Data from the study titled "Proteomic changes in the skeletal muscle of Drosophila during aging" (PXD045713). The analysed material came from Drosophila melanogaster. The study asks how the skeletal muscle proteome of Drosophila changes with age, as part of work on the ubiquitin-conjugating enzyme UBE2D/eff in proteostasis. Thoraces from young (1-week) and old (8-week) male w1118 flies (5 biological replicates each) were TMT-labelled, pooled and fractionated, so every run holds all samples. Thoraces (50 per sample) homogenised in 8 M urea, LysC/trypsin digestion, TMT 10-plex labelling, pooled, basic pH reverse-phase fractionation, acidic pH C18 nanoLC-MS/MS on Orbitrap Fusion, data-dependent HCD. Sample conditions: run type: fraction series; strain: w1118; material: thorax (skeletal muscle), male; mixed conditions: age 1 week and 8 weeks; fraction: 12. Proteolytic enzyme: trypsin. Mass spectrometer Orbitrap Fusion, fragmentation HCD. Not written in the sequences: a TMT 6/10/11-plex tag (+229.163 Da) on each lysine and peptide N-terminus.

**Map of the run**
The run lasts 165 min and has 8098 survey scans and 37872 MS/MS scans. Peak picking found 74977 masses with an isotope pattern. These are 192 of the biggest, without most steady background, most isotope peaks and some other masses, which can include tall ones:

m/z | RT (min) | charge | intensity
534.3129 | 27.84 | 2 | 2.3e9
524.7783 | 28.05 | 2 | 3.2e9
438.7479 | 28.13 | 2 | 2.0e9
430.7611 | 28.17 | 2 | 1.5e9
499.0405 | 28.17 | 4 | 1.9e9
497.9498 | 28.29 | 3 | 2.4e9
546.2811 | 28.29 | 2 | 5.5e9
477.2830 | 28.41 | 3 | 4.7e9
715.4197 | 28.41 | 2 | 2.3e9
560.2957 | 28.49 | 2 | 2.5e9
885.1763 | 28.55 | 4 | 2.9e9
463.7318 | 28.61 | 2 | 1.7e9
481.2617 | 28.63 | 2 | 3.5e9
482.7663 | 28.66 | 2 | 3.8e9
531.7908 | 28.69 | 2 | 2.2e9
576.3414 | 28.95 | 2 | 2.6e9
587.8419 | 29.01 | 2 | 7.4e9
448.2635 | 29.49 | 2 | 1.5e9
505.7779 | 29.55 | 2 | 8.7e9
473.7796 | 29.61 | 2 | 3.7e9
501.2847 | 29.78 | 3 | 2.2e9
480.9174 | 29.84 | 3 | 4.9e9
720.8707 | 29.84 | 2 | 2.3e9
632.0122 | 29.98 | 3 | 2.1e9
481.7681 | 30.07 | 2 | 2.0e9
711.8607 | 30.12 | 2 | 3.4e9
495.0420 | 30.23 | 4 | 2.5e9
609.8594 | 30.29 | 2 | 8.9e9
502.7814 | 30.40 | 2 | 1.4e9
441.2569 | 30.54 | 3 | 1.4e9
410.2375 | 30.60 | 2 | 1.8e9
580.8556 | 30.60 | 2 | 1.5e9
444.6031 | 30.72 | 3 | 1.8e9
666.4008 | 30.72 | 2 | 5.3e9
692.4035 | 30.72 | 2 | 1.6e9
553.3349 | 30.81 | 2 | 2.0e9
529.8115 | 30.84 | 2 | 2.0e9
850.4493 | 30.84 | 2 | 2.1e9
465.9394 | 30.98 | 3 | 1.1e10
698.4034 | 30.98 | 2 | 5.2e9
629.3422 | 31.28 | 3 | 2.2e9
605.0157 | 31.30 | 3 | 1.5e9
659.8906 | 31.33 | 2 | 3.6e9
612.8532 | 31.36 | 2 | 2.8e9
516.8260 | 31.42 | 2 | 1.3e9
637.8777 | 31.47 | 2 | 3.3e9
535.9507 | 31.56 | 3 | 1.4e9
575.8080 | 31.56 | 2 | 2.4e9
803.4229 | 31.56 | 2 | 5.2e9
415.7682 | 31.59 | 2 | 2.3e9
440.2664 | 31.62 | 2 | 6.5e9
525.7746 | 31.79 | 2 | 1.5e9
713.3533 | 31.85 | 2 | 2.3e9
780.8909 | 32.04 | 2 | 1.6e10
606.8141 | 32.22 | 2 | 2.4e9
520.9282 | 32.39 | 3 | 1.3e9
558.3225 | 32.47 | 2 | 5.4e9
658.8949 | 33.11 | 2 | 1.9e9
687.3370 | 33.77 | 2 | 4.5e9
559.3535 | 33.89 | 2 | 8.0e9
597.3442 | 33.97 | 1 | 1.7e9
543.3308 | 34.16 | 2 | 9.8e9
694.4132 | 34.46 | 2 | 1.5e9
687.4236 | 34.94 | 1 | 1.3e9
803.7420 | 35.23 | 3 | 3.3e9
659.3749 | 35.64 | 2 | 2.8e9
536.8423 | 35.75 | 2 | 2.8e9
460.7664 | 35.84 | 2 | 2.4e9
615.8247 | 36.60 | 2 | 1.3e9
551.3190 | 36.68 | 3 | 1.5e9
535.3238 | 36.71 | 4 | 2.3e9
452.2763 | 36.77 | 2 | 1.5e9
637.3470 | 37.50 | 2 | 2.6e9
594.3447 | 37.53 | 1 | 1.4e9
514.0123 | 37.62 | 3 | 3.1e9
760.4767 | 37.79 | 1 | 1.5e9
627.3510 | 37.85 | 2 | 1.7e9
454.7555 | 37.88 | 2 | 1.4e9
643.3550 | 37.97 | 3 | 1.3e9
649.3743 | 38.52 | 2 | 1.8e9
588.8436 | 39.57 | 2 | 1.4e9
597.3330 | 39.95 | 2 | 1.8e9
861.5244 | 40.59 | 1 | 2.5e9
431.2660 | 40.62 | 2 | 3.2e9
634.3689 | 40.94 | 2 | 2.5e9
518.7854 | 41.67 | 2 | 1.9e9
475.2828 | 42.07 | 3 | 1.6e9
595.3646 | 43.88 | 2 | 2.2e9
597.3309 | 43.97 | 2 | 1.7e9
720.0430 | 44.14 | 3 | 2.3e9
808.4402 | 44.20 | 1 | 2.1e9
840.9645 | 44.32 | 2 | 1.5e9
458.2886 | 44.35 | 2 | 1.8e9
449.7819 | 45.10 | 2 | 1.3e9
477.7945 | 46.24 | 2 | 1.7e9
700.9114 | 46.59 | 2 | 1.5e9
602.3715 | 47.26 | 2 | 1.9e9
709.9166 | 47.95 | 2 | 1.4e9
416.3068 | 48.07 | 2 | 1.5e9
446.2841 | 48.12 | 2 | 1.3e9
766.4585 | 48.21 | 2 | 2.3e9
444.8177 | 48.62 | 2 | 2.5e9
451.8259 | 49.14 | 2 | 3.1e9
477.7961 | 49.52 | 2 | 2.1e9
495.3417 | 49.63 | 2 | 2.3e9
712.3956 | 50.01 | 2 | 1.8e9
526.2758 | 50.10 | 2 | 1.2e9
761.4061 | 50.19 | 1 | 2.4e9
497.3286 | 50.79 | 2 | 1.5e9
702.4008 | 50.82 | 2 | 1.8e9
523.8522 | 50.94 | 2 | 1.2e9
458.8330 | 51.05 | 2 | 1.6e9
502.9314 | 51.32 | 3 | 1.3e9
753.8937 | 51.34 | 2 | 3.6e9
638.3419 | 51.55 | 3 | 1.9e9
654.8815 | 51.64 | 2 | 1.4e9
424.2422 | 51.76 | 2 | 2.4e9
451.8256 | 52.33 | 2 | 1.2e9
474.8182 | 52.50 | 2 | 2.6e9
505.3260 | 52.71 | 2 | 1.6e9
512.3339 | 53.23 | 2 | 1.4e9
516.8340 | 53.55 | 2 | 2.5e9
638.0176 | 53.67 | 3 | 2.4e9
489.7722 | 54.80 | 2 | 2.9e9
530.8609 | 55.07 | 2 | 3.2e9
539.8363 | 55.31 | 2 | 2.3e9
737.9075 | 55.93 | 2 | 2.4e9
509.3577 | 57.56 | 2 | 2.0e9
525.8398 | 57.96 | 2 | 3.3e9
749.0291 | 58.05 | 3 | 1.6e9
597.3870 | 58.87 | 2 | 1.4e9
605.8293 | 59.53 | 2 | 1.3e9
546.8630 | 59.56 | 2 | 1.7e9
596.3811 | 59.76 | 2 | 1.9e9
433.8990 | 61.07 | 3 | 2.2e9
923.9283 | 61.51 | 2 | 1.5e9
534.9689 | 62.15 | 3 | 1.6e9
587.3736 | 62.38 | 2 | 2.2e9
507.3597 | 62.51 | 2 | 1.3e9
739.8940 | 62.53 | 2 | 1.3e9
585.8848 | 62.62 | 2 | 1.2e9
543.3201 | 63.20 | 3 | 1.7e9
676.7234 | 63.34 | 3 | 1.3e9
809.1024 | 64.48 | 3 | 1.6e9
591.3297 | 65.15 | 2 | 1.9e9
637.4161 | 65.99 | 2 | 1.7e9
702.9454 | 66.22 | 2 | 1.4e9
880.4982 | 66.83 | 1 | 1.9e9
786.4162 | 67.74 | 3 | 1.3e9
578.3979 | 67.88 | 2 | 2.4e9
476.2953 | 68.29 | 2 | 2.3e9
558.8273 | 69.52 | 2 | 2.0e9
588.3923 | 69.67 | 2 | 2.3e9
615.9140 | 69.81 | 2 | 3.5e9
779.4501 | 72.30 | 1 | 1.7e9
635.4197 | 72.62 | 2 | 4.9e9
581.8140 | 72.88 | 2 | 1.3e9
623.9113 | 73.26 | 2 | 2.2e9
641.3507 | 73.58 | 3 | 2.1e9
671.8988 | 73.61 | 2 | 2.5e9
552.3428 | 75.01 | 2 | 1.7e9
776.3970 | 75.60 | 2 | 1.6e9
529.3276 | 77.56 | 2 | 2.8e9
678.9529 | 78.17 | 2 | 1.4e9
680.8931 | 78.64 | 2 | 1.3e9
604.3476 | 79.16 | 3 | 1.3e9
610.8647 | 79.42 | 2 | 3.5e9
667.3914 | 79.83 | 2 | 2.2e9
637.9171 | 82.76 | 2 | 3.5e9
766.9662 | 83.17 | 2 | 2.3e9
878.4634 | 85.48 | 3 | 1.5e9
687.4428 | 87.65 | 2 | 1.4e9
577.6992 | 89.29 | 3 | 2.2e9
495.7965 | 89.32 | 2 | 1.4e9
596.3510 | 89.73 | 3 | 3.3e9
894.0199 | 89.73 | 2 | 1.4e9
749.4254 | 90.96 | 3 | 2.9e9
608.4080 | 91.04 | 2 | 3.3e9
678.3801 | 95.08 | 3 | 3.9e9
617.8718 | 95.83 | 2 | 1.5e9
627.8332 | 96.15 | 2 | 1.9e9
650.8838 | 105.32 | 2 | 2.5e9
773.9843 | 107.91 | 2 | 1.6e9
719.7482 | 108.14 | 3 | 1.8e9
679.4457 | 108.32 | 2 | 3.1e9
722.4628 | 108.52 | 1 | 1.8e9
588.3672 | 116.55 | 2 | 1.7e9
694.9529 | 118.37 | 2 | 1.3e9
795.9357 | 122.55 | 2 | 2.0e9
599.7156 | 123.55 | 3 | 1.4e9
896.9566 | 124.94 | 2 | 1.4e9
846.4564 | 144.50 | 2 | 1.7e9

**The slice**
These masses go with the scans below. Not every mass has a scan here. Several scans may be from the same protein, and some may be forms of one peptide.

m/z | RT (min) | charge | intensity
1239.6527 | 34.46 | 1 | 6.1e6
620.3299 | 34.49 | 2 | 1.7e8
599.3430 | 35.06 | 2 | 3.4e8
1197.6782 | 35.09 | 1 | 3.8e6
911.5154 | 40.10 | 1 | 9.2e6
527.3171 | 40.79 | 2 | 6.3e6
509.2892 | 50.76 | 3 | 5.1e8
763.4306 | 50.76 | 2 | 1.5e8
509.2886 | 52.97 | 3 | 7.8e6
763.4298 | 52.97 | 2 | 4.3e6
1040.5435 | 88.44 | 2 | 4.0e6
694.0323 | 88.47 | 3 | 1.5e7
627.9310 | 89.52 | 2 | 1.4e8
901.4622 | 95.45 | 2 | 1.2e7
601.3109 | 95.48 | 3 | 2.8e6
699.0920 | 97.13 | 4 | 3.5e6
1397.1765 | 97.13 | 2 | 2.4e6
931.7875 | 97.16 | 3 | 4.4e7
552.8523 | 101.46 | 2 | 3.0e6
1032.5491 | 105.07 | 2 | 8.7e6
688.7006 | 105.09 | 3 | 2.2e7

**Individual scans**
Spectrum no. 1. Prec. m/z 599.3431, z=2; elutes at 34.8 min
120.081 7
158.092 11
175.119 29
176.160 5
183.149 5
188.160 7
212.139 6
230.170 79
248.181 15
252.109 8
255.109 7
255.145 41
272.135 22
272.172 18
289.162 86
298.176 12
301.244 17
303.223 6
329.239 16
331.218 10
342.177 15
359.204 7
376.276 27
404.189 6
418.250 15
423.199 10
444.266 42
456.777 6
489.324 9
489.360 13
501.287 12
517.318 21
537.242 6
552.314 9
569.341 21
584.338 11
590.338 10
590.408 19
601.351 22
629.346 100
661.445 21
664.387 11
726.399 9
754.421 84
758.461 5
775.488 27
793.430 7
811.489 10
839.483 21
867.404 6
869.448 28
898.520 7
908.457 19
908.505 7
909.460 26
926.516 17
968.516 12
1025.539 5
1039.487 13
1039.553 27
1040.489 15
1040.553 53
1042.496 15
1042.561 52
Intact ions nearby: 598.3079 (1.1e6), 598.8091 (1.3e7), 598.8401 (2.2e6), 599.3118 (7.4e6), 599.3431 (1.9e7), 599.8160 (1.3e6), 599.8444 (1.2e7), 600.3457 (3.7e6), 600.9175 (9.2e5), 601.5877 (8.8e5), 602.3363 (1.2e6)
Ranked matches:
- VDGQPLSPR, probability 99%
Protein: Terribly reduced optic lobes, isoform BD (trol, A0ACD4DAU3)
Matched peaks: [(175.119, "y(1) +R"), (272.172, "y(2) +P"), (359.204, "y(3) +S"), (569.341, "y(5) +PL"), (754.421, "y(7) +GQ"), (869.448, "y(8) +D"), (329.239, "b(1) +V"), (444.266, "b(2) +D"), (501.287, "b(3) +G"), (629.346, "b(4) +Q"), (726.399, "b(5) +P"), (839.483, "b(6) +L"), (926.516, "b(7) +S"), (158.092, "y(1)-NH3"), (255.145, "y(2)-NH3"), (342.177, "y(3)-NH3"), (552.314, "y(5)-NH3"), (908.505, "b(7)-H2O"), (301.244, "a(1)"), (601.351, "a(4)"), (811.489, "a(6)"), (898.520, "a(7)"), (590.338, "p-H2O²⁺"), (298.176, "int. PLS"), (230.170, "whole tag")]
Probably co-isolated: TSVFEDNR/2 at m/z 598.81, with y(2) 289.162, y(3) 404.189, b(2) 418.250, b(3) 517.318, b(4) 664.387, b(5) 793.430, b(6) 908.457

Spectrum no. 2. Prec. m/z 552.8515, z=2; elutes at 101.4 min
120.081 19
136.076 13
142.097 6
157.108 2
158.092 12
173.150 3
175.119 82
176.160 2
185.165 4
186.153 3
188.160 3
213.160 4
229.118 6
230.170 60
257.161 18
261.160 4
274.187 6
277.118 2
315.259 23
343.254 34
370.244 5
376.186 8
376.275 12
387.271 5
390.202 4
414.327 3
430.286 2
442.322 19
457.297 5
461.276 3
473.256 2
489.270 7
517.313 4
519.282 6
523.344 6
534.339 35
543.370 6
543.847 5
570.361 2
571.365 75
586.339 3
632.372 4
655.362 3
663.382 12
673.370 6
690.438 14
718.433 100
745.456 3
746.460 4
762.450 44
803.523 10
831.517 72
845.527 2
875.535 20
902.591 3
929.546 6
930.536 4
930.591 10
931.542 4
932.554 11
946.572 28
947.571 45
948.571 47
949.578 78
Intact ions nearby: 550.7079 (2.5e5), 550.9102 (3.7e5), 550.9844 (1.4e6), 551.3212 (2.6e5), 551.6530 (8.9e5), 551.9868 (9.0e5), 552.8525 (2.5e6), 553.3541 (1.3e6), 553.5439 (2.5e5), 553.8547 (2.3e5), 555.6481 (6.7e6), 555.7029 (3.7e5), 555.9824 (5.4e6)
Ranked matches:
- LVEFLVR, probability 70%
- something else, probability 30%
Matched peaks: [(175.119, "y(1) +R"), (274.187, "y(2) +V"), (387.271, "y(3) +L"), (534.339, "y(4) +F"), (663.382, "y(5) +E"), (762.450, "y(6) +V"), (343.254, "b(1) +L"), (442.322, "b(2) +V"), (571.365, "b(3) +E"), (718.433, "b(4) +F"), (831.517, "b(5) +L"), (930.591, "b(6) +V"), (157.108, "y(1)-H2O"), (158.092, "y(1)-NH3"), (257.161, "y(2)-NH3"), (370.244, "y(3)-NH3"), (517.313, "y(4)-NH3"), (315.259, "a(1)"), (414.327, "a(2)"), (543.370, "a(3)"), (690.438, "a(4)"), (803.523, "a(5)"), (902.591, "a(6)"), (543.847, "p-H2O²⁺"), (185.165, "int. LV-CO"), (213.160, "int. LV"), (229.118, "int. VE"), (261.160, "int. FL"), (277.118, "int. EF"), (376.186, "int. VEF"), (390.202, "int. EFL"), (489.270, "int. VEFL"), (120.081, "immonium F"), (230.170, "whole tag")]

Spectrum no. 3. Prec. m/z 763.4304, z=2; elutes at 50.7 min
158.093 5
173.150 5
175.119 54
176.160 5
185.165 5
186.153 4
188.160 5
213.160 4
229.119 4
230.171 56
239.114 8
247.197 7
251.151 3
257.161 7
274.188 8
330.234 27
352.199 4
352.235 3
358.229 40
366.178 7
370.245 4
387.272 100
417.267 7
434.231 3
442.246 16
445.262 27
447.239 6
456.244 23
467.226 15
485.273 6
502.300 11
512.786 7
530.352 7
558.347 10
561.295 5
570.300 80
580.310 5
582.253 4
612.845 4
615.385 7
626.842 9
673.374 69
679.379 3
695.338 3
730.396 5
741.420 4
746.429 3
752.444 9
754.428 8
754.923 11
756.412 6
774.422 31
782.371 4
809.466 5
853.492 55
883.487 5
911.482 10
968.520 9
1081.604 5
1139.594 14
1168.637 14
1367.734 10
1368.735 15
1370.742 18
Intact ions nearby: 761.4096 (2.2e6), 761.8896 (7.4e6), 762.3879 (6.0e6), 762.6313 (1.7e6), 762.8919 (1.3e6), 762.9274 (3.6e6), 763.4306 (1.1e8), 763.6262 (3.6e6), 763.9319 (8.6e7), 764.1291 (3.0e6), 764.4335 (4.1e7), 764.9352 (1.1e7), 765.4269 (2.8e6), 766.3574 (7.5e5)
Ranked matches:
- QSIDTHLDLVR, probability 99%
Protein: Reticulon-like protein (Rtnl1, E1JHT6)
Matched peaks: [(175.119, "y(1) +R"), (274.188, "y(2) +V"), (387.272, "y(3) +L"), (502.300, "y(4) +D"), (615.385, "y(5) +L"), (752.444, "y(6) +H"), (853.492, "y(7) +T"), (968.520, "y(8) +D"), (1081.604, "y(9) +I"), (1168.637, "y(10) +S"), (358.229, "b(1) +Q"), (445.262, "b(2) +S"), (558.347, "b(3) +I"), (673.374, "b(4) +D"), (774.422, "b(5) +T"), (911.482, "b(6) +H"), (456.244, "b(6)²⁺"), (512.786, "b(7)²⁺ +L"), (1139.594, "b(8) +D"), (570.300, "b(8)²⁺"), (626.842, "b(9)²⁺ +L"), (158.093, "y(1)-NH3"), (257.161, "y(2)-NH3"), (370.245, "y(3)-NH3"), (485.273, "y(4)-NH3"), (756.412, "b(5)-H2O"), (447.239, "b(6)-H2O²⁺"), (561.295, "b(8)-H2O²⁺"), (330.234, "a(1)"), (417.267, "a(2)"), (530.352, "a(3)"), (746.429, "a(5)"), (883.487, "a(6)"), (754.428, "p-H2O²⁺"), (754.923, "p-NH3²⁺"), (185.165, "int. LV-CO"), (213.160, "int. LV"), (229.119, "int. ID"), (239.114, "int. TH"), (251.151, "int. HL"), (352.199, "int. THL"), (366.178, "int. HLD"), (467.226, "int. IDTH"), (230.171, "whole tag")]

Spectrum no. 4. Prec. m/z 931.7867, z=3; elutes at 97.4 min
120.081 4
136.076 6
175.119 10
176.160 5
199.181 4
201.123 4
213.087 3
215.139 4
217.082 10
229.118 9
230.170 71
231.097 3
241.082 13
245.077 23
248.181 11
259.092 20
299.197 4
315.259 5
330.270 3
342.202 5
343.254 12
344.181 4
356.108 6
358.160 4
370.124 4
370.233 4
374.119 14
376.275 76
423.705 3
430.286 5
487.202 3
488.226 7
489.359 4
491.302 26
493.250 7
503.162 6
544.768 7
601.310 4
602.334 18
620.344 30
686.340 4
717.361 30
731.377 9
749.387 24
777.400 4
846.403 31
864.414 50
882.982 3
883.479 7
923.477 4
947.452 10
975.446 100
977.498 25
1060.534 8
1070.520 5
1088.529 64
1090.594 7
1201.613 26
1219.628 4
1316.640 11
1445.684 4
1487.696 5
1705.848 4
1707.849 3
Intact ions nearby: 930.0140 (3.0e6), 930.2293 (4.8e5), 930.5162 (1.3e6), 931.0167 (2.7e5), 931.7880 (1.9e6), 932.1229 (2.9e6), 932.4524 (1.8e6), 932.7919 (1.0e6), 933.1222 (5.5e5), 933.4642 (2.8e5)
Ranked matches:
- ISGDDEELIDEEELLDEEDK, probability 99%
Protein: Anamorsin homolog (CIAPIN1, Q9V3Y2)
Matched peaks: [(376.275, "y(1) +K"), (491.302, "y(2) +D"), (620.344, "y(3) +E"), (749.387, "y(4) +E"), (864.414, "y(5) +D"), (977.498, "y(6) +L"), (1219.628, "y(8) +EL"), (343.254, "b(1) +I"), (430.286, "b(2) +S"), (602.334, "b(4) +GD"), (717.361, "b(5) +D"), (846.403, "b(6) +E"), (975.446, "b(7) +E"), (1088.529, "b(8) +L"), (1201.613, "b(9) +I"), (1316.640, "b(10) +D"), (1445.684, "b(11) +E"), (731.377, "y(4)-H2O"), (423.705, "y(5)-H2O²⁺"), (601.310, "y(8)-H2O²⁺"), (1070.520, "b(8)-H2O"), (315.259, "a(1)"), (947.452, "a(7)"), (1060.534, "a(8)"), (201.123, "int. ID-CO"), (217.082, "int. DE-CO"), (229.118, "int. ID"), (231.097, "int. EE-CO"), (241.082, "int. EE-H2O"), (245.077, "int. DE"), (259.092, "int. EE"), (342.202, "int. LID"), (356.108, "int. DEE-H2O"), (358.160, "int. IDE"), (374.119, "int. DEE"), (487.202, "int. DEEL"), (503.162, "int. DEEE"), (230.170, "whole tag")]

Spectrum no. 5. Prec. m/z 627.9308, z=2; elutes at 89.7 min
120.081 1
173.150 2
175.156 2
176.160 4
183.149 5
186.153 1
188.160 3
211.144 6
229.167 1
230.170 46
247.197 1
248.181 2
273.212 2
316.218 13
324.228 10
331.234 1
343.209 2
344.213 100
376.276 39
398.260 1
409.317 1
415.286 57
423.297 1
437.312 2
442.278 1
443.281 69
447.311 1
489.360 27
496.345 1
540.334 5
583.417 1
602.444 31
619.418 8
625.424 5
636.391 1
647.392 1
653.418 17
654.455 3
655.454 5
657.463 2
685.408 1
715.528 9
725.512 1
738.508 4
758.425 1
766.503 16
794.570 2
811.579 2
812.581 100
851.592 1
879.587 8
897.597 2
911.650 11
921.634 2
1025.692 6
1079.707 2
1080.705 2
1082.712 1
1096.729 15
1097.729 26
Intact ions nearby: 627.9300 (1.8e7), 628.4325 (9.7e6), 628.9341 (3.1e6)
Ranked matches:
- NVPILLK, probability 99%
Protein: Dihydroorotate dehydrogenase (quinone), mitochondrial (Dhod, P32748)
Matched peaks: [(376.276, "y(1) +K"), (489.360, "y(2) +L"), (602.444, "y(3) +L"), (715.528, "y(4) +I"), (812.581, "y(5) +P"), (911.650, "y(6) +V"), (344.213, "b(1) +N"), (443.281, "b(2) +V"), (540.334, "b(3) +P"), (653.418, "b(4) +I"), (766.503, "b(5) +L"), (879.587, "b(6) +L"), (636.391, "b(4)-NH3"), (316.218, "a(1)"), (415.286, "a(2)"), (625.424, "a(4)"), (738.508, "a(5)"), (851.592, "a(6)"), (619.418, "p-NH3²⁺"), (183.149, "int. PI-CO"), (211.144, "int. PI"), (324.228, "int. PIL"), (423.297, "int. VPIL"), (437.312, "int. PILL"), (230.170, "whole tag")]

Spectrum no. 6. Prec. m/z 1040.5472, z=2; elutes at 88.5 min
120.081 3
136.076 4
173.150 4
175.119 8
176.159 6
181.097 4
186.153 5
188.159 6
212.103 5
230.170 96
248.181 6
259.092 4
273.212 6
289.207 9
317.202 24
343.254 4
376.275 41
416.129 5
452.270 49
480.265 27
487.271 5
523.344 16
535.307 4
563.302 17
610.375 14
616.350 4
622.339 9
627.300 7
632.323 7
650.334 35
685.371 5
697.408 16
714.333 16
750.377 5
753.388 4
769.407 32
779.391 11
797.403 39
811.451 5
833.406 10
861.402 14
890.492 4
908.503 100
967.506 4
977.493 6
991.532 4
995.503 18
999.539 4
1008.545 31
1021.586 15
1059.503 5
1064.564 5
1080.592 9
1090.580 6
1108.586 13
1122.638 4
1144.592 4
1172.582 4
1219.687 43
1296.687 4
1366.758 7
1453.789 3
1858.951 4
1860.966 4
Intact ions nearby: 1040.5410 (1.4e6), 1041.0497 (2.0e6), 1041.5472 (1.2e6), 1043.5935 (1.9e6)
Ranked matches:
- SYM(+15.99)SFPTLPNSSFK, probability 99%
Protein: Terribly reduced optic lobes, isoform BD (trol, A0ACD4DAU3)
Matched peaks: [(376.275, "y(1) +K"), (523.344, "y(2) +F"), (610.375, "y(3) +S"), (697.408, "y(4) +S"), (811.451, "y(5) +N"), (908.503, "y(6) +P"), (1021.586, "y(7) +L"), (1122.638, "y(8) +T"), (1219.687, "y(9) +P"), (1366.758, "y(10) +F"), (1453.789, "y(11) +S"), (317.202, "b(1) +S"), (480.265, "b(2) +Y"), (627.300, "b(3) +M(+15.99)"), (714.333, "b(4) +S"), (861.402, "b(5) +F"), (1059.503, "b(7) +PT"), (1172.582, "b(8) +L"), (890.492, "y(6)-H2O"), (563.302, "b(3)-CH4SO"), (650.334, "b(4)-CH4SO"), (797.403, "b(5)-CH4SO"), (995.503, "b(7)-CH4SO"), (1108.586, "b(8)-CH4SO"), (289.207, "a(1)"), (452.270, "a(2)"), (833.406, "a(5)"), (1144.592, "a(8)"), (1008.545, "p-CH4SO²⁺"), (212.103, "int. PN"), (120.081, "immonium F"), (136.076, "immonium Y"), (230.170, "whole tag")]

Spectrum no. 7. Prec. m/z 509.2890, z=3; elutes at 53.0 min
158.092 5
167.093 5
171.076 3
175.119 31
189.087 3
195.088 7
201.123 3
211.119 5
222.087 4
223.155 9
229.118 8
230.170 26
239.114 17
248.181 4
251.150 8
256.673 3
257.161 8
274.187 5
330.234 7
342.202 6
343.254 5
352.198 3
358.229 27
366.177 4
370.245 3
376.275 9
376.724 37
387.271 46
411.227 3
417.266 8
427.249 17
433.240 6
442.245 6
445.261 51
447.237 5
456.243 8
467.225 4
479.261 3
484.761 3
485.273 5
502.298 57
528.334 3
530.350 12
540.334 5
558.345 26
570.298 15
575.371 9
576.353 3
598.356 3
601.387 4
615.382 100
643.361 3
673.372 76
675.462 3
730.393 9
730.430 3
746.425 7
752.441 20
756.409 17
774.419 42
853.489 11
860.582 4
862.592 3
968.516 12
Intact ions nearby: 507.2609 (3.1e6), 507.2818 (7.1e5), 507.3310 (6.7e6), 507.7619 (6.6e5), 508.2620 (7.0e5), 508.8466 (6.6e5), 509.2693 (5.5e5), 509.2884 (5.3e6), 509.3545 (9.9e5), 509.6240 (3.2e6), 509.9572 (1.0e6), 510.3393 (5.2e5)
Same neutral mass as scan 3, in a different charge state, but 2 min later. The peaks in common include that scan's y(1), y(2), y(3), y(4), y(5), y(6), y(7) and y(8).
Ranked matches:
- QSIDTHLDLVR, probability 99%
Protein: Reticulon-like protein (Rtnl1, E1JHT6)
Matched peaks: [(175.119, "y(1) +R"), (274.187, "y(2) +V"), (387.271, "y(3) +L"), (502.298, "y(4) +D"), (615.382, "y(5) +L"), (752.441, "y(6) +H"), (376.724, "y(6)²⁺"), (853.489, "y(7) +T"), (427.249, "y(7)²⁺"), (968.516, "y(8) +D"), (484.761, "y(8)²⁺"), (358.229, "b(1) +Q"), (445.261, "b(2) +S"), (558.345, "b(3) +I"), (673.372, "b(4) +D"), (774.419, "b(5) +T"), (456.243, "b(6)²⁺ +H"), (570.298, "b(8)²⁺ +LD"), (158.092, "y(1)-NH3"), (257.161, "y(2)-NH3"), (370.245, "y(3)-NH3"), (485.273, "y(4)-NH3"), (598.356, "y(5)-NH3"), (540.334, "b(3)-H2O"), (756.409, "b(5)-H2O"), (447.237, "b(6)-H2O²⁺"), (330.234, "a(1)"), (417.266, "a(2)"), (530.350, "a(3)"), (746.425, "a(5)"), (201.123, "int. SI"), (211.119, "int. TH-CO"), (223.155, "int. HL-CO"), (229.118, "int. ID"), (239.114, "int. TH"), (251.150, "int. HL"), (342.202, "int. LDL"), (352.198, "int. THL"), (366.177, "int. HLD"), (467.225, "int. IDTH"), (479.261, "int. HLDL"), (230.170, "whole tag")]

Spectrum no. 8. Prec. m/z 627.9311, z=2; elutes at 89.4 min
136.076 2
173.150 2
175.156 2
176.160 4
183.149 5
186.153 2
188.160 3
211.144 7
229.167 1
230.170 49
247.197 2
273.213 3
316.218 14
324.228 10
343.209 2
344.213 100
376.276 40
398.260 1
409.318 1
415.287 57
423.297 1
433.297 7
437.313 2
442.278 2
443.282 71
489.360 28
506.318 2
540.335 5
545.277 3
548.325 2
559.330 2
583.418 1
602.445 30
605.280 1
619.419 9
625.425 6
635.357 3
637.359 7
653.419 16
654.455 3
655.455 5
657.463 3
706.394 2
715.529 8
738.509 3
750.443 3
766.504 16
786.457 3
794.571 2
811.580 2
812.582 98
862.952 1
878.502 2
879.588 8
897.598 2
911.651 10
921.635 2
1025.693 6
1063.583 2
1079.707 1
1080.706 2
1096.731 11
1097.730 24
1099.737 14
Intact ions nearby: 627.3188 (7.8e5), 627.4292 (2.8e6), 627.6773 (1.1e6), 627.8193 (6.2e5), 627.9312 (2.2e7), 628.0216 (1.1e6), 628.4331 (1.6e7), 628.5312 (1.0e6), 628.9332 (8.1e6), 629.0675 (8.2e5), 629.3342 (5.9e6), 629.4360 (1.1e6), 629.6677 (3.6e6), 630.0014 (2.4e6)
Same precursor as scan 5 and at about the same time. The peaks in common include scan 5's b(5), b(6), y(1), y(2), y(3), y(4), y(5) and y(6).
Ranked matches:
- NVPILLK, probability 99%
Protein: Dihydroorotate dehydrogenase (quinone), mitochondrial (Dhod, P32748)
Matched peaks: [(376.276, "y(1) +K"), (489.360, "y(2) +L"), (602.445, "y(3) +L"), (715.529, "y(4) +I"), (812.582, "y(5) +P"), (911.651, "y(6) +V"), (344.213, "b(1) +N"), (443.282, "b(2) +V"), (540.335, "b(3) +P"), (653.419, "b(4) +I"), (766.504, "b(5) +L"), (879.588, "b(6) +L"), (316.218, "a(1)"), (415.287, "a(2)"), (625.425, "a(4)"), (738.509, "a(5)"), (619.419, "p-NH3²⁺"), (183.149, "int. PI-CO"), (211.144, "int. PI"), (324.228, "int. PIL"), (423.297, "int. VPIL"), (437.313, "int. PILL"), (230.170, "whole tag")]

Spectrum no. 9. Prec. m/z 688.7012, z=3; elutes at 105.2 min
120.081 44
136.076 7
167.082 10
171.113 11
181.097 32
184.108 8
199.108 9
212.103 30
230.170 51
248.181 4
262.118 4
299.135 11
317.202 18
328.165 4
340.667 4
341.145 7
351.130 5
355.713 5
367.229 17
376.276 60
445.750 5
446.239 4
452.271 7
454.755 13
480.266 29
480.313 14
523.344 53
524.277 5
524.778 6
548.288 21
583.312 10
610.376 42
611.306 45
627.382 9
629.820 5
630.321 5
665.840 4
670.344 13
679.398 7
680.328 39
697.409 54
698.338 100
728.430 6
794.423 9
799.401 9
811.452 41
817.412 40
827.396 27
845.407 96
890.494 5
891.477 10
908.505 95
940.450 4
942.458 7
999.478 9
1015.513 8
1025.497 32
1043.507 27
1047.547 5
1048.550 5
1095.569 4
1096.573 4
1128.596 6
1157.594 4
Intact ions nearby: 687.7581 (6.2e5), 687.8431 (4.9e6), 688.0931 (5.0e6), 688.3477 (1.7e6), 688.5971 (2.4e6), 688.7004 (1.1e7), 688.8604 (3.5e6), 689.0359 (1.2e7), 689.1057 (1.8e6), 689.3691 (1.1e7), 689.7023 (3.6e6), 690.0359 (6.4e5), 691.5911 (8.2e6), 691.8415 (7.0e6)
Against scan 6, this peptide measures about 16.00 Da lighter. Recurring here: that scan's b(1), b(2), y(1), y(2), y(3), y(4), y(5) and y(6). Moved by the same mass: that scan's b(3) to 611.306, b(4) to 698.338, b(5) to 845.407, b(7) to 1043.507.
Ranked matches:
- SYMSFPTLPNSSFK, probability 99%
Protein: Terribly reduced optic lobes, isoform BD (trol, A0ACD4DAU3)
Matched peaks: [(376.276, "y(1) +K"), (523.344, "y(2) +F"), (610.376, "y(3) +S"), (697.409, "y(4) +S"), (811.452, "y(5) +N"), (908.505, "y(6) +P"), (454.755, "y(6)²⁺"), (317.202, "b(1) +S"), (480.266, "b(2) +Y"), (611.306, "b(3) +M"), (698.338, "b(4) +S"), (845.407, "b(5) +F"), (942.458, "b(6) +P"), (1043.507, "b(7) +T"), (679.398, "y(4)-H2O"), (794.423, "y(5)-NH3"), (890.494, "y(6)-H2O"), (891.477, "y(6)-NH3"), (445.750, "y(6)-H2O²⁺"), (446.239, "y(6)-NH3²⁺"), (680.328, "b(4)-H2O"), (827.396, "b(5)-H2O"), (1025.497, "b(7)-H2O"), (452.271, "a(2)"), (583.312, "a(3)"), (670.344, "a(4)"), (817.412, "a(5)"), (1015.513, "a(7)"), (171.113, "int. PT-CO"), (181.097, "int. PT-H2O"), (184.108, "int. PN-CO"), (199.108, "int. PT"), (212.103, "int. PN"), (299.135, "int. PNS"), (120.081, "immonium F"), (136.076, "immonium Y"), (230.170, "whole tag")]

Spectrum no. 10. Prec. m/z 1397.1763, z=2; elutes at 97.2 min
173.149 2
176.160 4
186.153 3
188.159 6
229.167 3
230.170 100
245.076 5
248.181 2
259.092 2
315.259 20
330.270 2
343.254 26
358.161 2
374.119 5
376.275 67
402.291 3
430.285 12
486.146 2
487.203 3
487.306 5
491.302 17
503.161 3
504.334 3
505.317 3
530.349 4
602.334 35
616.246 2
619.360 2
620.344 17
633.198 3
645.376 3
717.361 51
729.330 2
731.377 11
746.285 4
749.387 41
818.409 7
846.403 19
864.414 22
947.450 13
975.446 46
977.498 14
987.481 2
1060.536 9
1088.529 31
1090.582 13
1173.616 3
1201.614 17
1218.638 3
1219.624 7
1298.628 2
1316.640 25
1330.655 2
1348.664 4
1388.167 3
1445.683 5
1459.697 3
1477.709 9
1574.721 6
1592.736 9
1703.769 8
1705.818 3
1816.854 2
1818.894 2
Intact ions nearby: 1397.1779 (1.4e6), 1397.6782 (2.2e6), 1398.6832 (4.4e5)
The same neutral mass as scan 4, in a different charge state and at about the same time. The peaks in common include scan 4's b(11), y(1), y(2), y(3), y(4), y(5), y(6) and y(8).
Ranked matches:
- ISGDDEELIDEEELLDEEDK, probability 99%
Protein: Anamorsin homolog (CIAPIN1, Q9V3Y2)
Matched peaks: [(376.275, "y(1) +K"), (491.302, "y(2) +D"), (620.344, "y(3) +E"), (749.387, "y(4) +E"), (864.414, "y(5) +D"), (977.498, "y(6) +L"), (1090.582, "y(7) +L"), (1219.624, "y(8) +E"), (1348.664, "y(9) +E"), (1477.709, "y(10) +E"), (1592.736, "y(11) +D"), (1705.818, "y(12) +I"), (1818.894, "y(13) +L"), (343.254, "b(1) +I"), (430.285, "b(2) +S"), (487.306, "b(3) +G"), (602.334, "b(4) +D"), (717.361, "b(5) +D"), (846.403, "b(6) +E"), (975.446, "b(7) +E"), (1088.529, "b(8) +L"), (1201.614, "b(9) +I"), (1316.640, "b(10) +D"), (1445.683, "b(11) +E"), (1574.721, "b(12) +E"), (1703.769, "b(13) +E"), (1816.854, "b(14) +L"), (731.377, "y(4)-H2O"), (1330.655, "y(9)-H2O"), (1459.697, "y(10)-H2O"), (1298.628, "b(10)-H2O"), (315.259, "a(1)"), (402.291, "a(2)"), (818.409, "a(6)"), (947.450, "a(7)"), (1060.536, "a(8)"), (1173.616, "a(9)"), (1388.167, "p-H2O²⁺"), (245.076, "int. DE"), (259.092, "int. EE"), (358.161, "int. IDE"), (374.119, "int. DEE"), (487.203, "int. DEEL"), (503.161, "int. DEEE"), (230.170, "whole tag")]

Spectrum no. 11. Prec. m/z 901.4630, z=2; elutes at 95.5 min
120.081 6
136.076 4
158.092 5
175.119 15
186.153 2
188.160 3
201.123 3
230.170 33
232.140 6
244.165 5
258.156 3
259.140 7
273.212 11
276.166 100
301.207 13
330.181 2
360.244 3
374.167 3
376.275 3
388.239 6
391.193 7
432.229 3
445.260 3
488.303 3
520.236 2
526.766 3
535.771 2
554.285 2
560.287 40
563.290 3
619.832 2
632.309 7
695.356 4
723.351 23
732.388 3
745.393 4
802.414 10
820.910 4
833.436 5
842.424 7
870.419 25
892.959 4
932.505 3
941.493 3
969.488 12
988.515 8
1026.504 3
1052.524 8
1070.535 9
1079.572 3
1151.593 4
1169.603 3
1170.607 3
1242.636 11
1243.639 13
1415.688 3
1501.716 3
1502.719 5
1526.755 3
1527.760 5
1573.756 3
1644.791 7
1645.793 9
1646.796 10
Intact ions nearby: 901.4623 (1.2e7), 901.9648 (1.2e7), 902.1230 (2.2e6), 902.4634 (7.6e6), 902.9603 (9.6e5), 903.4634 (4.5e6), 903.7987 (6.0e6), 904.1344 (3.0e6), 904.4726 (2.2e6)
Ranked matches:
- ASGDYFVTVIEDTR, probability 99%
Protein: Probable glucosamine 6-phosphate N-acetyltransferase (Gnpnat, Q9VAI0)
Matched peaks: [(175.119, "y(1) +R"), (276.166, "y(2) +T"), (391.193, "y(3) +D"), (520.236, "y(4) +E"), (732.388, "y(6) +VI"), (833.436, "y(7) +T"), (932.505, "y(8) +V"), (1079.572, "y(9) +F"), (1242.636, "y(10) +Y"), (1501.716, "y(13) +SGD"), (301.207, "b(1) +A"), (388.239, "b(2) +S"), (445.260, "b(3) +G"), (560.287, "b(4) +D"), (723.351, "b(5) +Y"), (870.419, "b(6) +F"), (969.488, "b(7) +V"), (1070.535, "b(8) +T"), (1169.603, "b(9) +V"), (1526.755, "b(12) +IED"), (158.092, "y(1)-NH3"), (258.156, "y(2)-H2O"), (259.140, "y(2)-NH3"), (374.167, "y(3)-NH3"), (1052.524, "b(8)-H2O"), (1151.593, "b(9)-H2O"), (273.212, "a(1)"), (360.244, "a(2)"), (695.356, "a(5)"), (842.424, "a(6)"), (941.493, "a(7)"), (201.123, "int. VT"), (120.081, "immonium F"), (136.076, "immonium Y"), (230.170, "whole tag"), (1170.607, "b(9) isotope"), (1243.639, "y(10) isotope"), (1502.719, "y(13) isotope"), (1527.760, "b(12) isotope")]

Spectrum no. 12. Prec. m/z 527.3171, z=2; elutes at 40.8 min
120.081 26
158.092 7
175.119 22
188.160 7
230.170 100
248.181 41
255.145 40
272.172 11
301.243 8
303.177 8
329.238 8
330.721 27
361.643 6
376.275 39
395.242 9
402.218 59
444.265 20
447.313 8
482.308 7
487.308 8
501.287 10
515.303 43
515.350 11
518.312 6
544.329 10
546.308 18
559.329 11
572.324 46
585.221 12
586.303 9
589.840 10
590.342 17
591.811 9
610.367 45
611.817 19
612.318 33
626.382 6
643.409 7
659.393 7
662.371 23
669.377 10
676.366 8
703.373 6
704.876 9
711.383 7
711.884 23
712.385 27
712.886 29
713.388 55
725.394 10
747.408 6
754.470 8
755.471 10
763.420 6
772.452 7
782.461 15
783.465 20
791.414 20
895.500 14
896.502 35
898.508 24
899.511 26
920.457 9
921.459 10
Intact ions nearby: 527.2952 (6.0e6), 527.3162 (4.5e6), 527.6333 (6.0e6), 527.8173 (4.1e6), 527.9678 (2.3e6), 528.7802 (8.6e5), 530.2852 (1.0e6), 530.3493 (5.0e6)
Ranked matches:
- VDGAPLPR, probability 99%
Protein: Terribly reduced optic lobes, isoform BD (trol, A0ACD4DAU3)
Matched peaks: [(175.119, "y(1) +R"), (272.172, "y(2) +P"), (482.308, "y(4) +PL"), (610.367, "y(6) +GA"), (725.394, "y(7) +D"), (329.238, "b(1) +V"), (444.265, "b(2) +D"), (501.287, "b(3) +G"), (572.324, "b(4) +A"), (669.377, "b(5) +P"), (782.461, "b(6) +L"), (158.092, "y(1)-NH3"), (255.145, "y(2)-NH3"), (301.243, "a(1)"), (544.329, "a(4)"), (754.470, "a(6)"), (518.312, "p-H2O²⁺"), (230.170, "whole tag")]

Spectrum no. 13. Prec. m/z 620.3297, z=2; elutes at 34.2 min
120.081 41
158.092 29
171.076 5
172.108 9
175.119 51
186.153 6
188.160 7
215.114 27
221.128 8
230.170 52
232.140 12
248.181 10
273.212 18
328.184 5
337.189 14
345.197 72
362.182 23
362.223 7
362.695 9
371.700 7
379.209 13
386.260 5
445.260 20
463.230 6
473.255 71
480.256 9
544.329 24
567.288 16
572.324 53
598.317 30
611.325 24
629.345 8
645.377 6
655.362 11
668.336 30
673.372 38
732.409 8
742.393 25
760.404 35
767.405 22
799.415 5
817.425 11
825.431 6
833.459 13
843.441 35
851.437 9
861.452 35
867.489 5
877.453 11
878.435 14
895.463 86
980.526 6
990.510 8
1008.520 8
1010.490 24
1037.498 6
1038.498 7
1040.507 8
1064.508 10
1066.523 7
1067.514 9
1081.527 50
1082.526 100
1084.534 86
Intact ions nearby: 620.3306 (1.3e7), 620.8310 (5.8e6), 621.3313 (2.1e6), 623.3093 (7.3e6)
Ranked matches:
- DQVTSTFGR, probability 99%
Protein: Terribly reduced optic lobes, isoform BD (trol, A0ACD4DAU3)
Matched peaks: [(175.119, "y(1) +R"), (232.140, "y(2) +G"), (379.209, "y(3) +F"), (480.256, "y(4) +T"), (567.288, "y(5) +S"), (668.336, "y(6) +T"), (767.405, "y(7) +V"), (895.463, "y(8) +Q"), (345.197, "b(1) +D"), (473.255, "b(2) +Q"), (572.324, "b(3) +V"), (673.372, "b(4) +T"), (760.404, "b(5) +S"), (861.452, "b(6) +T"), (1008.520, "b(7) +F"), (158.092, "y(1)-NH3"), (215.114, "y(2)-NH3"), (362.182, "y(3)-NH3"), (463.230, "y(4)-NH3"), (877.453, "y(8)-H2O"), (878.435, "y(8)-NH3"), (655.362, "b(4)-H2O"), (742.393, "b(5)-H2O"), (843.441, "b(6)-H2O"), (990.510, "b(7)-H2O"), (445.260, "a(2)"), (544.329, "a(3)"), (645.377, "a(4)"), (732.409, "a(5)"), (833.459, "a(6)"), (980.526, "a(7)"), (611.325, "p-H2O²⁺"), (120.081, "immonium F"), (230.170, "whole tag")]

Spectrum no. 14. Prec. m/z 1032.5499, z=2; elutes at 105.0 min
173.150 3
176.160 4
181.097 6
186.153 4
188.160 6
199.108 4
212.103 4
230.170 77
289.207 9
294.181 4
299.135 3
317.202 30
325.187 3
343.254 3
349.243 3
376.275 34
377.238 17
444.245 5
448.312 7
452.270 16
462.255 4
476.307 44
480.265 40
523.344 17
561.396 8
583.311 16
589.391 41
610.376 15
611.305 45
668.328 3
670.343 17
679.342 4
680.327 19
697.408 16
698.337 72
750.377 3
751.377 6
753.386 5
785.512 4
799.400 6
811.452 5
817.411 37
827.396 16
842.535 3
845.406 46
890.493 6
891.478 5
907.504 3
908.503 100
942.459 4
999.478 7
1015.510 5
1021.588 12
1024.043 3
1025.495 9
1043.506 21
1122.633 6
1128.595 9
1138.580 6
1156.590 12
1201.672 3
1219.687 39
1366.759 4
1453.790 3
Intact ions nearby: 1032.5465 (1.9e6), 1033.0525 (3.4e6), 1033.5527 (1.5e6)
The same neutral mass as scan 9, at another charge and at about the same time. The peaks in common include scan 9's b(6), b(7), y(1), y(2), y(3), y(4), y(5) and y(6).
Ranked matches:
- SYMSFPTLPNSSFK, probability 99%
Protein: Terribly reduced optic lobes, isoform BD (trol, A0ACD4DAU3)
Matched peaks: [(376.275, "y(1) +K"), (523.344, "y(2) +F"), (610.376, "y(3) +S"), (697.408, "y(4) +S"), (811.452, "y(5) +N"), (908.503, "y(6) +P"), (1021.588, "y(7) +L"), (1122.633, "y(8) +T"), (1219.687, "y(9) +P"), (1366.759, "y(10) +F"), (1453.790, "y(11) +S"), (317.202, "b(1) +S"), (480.265, "b(2) +Y"), (611.305, "b(3) +M"), (698.337, "b(4) +S"), (845.406, "b(5) +F"), (942.459, "b(6) +P"), (1043.506, "b(7) +T"), (1156.590, "b(8) +L"), (890.493, "y(6)-H2O"), (891.478, "y(6)-NH3"), (1201.672, "y(9)-H2O"), (462.255, "b(2)-H2O"), (680.327, "b(4)-H2O"), (827.396, "b(5)-H2O"), (1025.495, "b(7)-H2O"), (1138.580, "b(8)-H2O"), (289.207, "a(1)"), (452.270, "a(2)"), (583.311, "a(3)"), (670.343, "a(4)"), (817.411, "a(5)"), (1015.510, "a(7)"), (1128.595, "a(8)"), (181.097, "int. PT-H2O"), (199.108, "int. PT"), (212.103, "int. PN"), (299.135, "int. PNS"), (325.187, "int. LPN"), (230.170, "whole tag")]

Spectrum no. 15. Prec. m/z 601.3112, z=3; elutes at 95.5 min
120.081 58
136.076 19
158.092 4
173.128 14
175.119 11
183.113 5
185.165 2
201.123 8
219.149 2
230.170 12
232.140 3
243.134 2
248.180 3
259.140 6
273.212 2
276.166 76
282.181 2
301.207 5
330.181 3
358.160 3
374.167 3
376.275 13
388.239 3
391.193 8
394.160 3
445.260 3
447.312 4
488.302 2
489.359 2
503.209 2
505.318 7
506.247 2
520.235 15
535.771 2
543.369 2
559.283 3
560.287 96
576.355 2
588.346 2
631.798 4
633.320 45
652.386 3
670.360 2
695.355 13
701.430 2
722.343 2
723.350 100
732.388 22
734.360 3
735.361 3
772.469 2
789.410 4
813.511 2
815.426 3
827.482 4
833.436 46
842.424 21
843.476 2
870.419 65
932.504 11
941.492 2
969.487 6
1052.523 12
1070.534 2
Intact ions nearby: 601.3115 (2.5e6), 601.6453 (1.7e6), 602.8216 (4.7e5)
The same neutral mass as scan 11, in a different charge state and at about the same time. The peaks in common include that scan's b(8), y(1), y(2), y(3), y(4), y(6), y(7) and y(8).
Ranked matches:
- ASGDYFVTVIEDTR, probability 99%
Protein: Probable glucosamine 6-phosphate N-acetyltransferase (Gnpnat, Q9VAI0)
Matched peaks: [(175.119, "y(1) +R"), (276.166, "y(2) +T"), (391.193, "y(3) +D"), (520.235, "y(4) +E"), (633.320, "y(5) +I"), (732.388, "y(6) +V"), (833.436, "y(7) +T"), (932.504, "y(8) +V"), (301.207, "b(1) +A"), (388.239, "b(2) +S"), (445.260, "b(3) +G"), (560.287, "b(4) +D"), (723.350, "b(5) +Y"), (870.419, "b(6) +F"), (969.487, "b(7) +V"), (1070.534, "b(8) +T"), (158.092, "y(1)-NH3"), (259.140, "y(2)-NH3"), (374.167, "y(3)-NH3"), (503.209, "y(4)-NH3"), (815.426, "y(7)-H2O"), (1052.523, "b(8)-H2O"), (273.212, "a(1)"), (695.355, "a(5)"), (842.424, "a(6)"), (941.492, "a(7)"), (173.128, "int. VT-CO"), (183.113, "int. VT-H2O"), (201.123, "int. VT"), (243.134, "int. IE"), (358.160, "int. IED"), (120.081, "immonium F"), (136.076, "immonium Y"), (230.170, "whole tag")]

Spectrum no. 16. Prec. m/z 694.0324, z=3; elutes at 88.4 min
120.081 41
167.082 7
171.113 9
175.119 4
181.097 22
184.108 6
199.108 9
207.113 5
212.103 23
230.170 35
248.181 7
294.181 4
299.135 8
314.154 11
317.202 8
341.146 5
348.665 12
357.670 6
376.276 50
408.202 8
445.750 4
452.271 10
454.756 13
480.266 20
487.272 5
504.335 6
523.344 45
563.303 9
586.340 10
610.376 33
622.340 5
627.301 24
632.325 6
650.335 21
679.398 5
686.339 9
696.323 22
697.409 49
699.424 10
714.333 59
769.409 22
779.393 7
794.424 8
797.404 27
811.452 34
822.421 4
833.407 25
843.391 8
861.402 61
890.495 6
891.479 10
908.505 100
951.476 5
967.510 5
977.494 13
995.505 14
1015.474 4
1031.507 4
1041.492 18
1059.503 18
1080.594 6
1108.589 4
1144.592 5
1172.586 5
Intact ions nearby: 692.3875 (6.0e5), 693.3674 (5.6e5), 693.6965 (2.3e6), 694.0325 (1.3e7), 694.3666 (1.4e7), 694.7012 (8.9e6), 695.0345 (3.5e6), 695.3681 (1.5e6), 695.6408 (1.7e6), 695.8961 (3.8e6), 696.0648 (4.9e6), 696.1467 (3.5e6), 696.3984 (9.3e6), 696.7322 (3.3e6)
Same neutral mass as scan 6, at another charge and at about the same time. Shared peaks include scan 6's b(7), b(8), y(1), y(2), y(3), y(4), y(5) and y(6).
Ranked matches:
- SYM(+15.99)SFPTLPNSSFK, probability 99%
Protein: Terribly reduced optic lobes, isoform BD (trol, A0ACD4DAU3)
Matched peaks: [(376.276, "y(1) +K"), (523.344, "y(2) +F"), (610.376, "y(3) +S"), (697.409, "y(4) +S"), (811.452, "y(5) +N"), (908.505, "y(6) +P"), (454.756, "y(6)²⁺"), (317.202, "b(1) +S"), (480.266, "b(2) +Y"), (627.301, "b(3) +M(+15.99)"), (714.333, "b(4) +S"), (861.402, "b(5) +F"), (1059.503, "b(7) +PT"), (1172.586, "b(8) +L"), (679.398, "y(4)-H2O"), (794.424, "y(5)-NH3"), (890.495, "y(6)-H2O"), (891.479, "y(6)-NH3"), (445.750, "y(6)-H2O²⁺"), (563.303, "b(3)-CH4SO"), (650.335, "b(4)-CH4SO"), (696.323, "b(4)-H2O"), (797.404, "b(5)-CH4SO"), (843.391, "b(5)-H2O"), (995.505, "b(7)-CH4SO"), (1041.492, "b(7)-H2O"), (1108.589, "b(8)-CH4SO"), (452.271, "a(2)"), (686.339, "a(4)"), (833.407, "a(5)"), (1031.507, "a(7)"), (1144.592, "a(8)"), (171.113, "int. PT-CO"), (181.097, "int. PT-H2O"), (184.108, "int. PN-CO"), (199.108, "int. PT"), (212.103, "int. PN"), (299.135, "int. PNS"), (120.081, "immonium F"), (230.170, "whole tag")]

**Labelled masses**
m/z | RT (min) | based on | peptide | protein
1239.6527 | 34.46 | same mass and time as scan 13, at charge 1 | DQVTSTFGR | trol
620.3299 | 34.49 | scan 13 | DQVTSTFGR | trol
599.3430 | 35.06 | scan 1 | VDGQPLSPR | trol
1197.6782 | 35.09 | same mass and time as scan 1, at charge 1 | VDGQPLSPR | trol
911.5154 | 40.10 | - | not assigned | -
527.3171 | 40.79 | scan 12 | VDGAPLPR | trol
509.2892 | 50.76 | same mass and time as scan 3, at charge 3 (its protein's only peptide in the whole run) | QSIDTHLDLVR | Rtnl1 (rests on one peptide)
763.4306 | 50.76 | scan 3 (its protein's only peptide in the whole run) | QSIDTHLDLVR | Rtnl1 (rests on one peptide)
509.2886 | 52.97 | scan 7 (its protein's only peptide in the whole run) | QSIDTHLDLVR | Rtnl1 (rests on one peptide)
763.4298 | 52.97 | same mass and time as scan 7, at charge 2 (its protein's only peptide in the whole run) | QSIDTHLDLVR | Rtnl1 (rests on one peptide)
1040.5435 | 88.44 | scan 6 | SYM(+15.99)SFPTLPNSSFK | trol
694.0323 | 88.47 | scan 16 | SYM(+15.99)SFPTLPNSSFK | trol
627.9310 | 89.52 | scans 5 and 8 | NVPILLK | Dhod
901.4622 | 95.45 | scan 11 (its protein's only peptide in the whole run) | ASGDYFVTVIEDTR | Gnpnat (rests on one peptide)
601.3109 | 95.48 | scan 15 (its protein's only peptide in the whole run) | ASGDYFVTVIEDTR | Gnpnat (rests on one peptide)
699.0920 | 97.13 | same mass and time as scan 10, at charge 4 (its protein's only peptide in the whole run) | ISGDDEELIDEEELLDEEDK | CIAPIN1 (rests on one peptide)
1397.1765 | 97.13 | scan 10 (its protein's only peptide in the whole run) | ISGDDEELIDEEELLDEEDK | CIAPIN1 (rests on one peptide)
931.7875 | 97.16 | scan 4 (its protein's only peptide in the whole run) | ISGDDEELIDEEELLDEEDK | CIAPIN1 (rests on one peptide)
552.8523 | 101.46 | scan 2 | LVEFLVR (uncertain) | -
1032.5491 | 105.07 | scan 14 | SYMSFPTLPNSSFK | trol
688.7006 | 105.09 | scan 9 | SYMSFPTLPNSSFK | trol

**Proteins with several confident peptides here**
- Scans 1, 6, 9, 12, 13, 14 and 16: 4 peptides of Terribly reduced optic lobes, isoform BD (trol, A0ACD4DAU3). These scans cover residues 2059-2067, 3113-3121, 3318-3325 and 3794-3807 of its 4489 residues.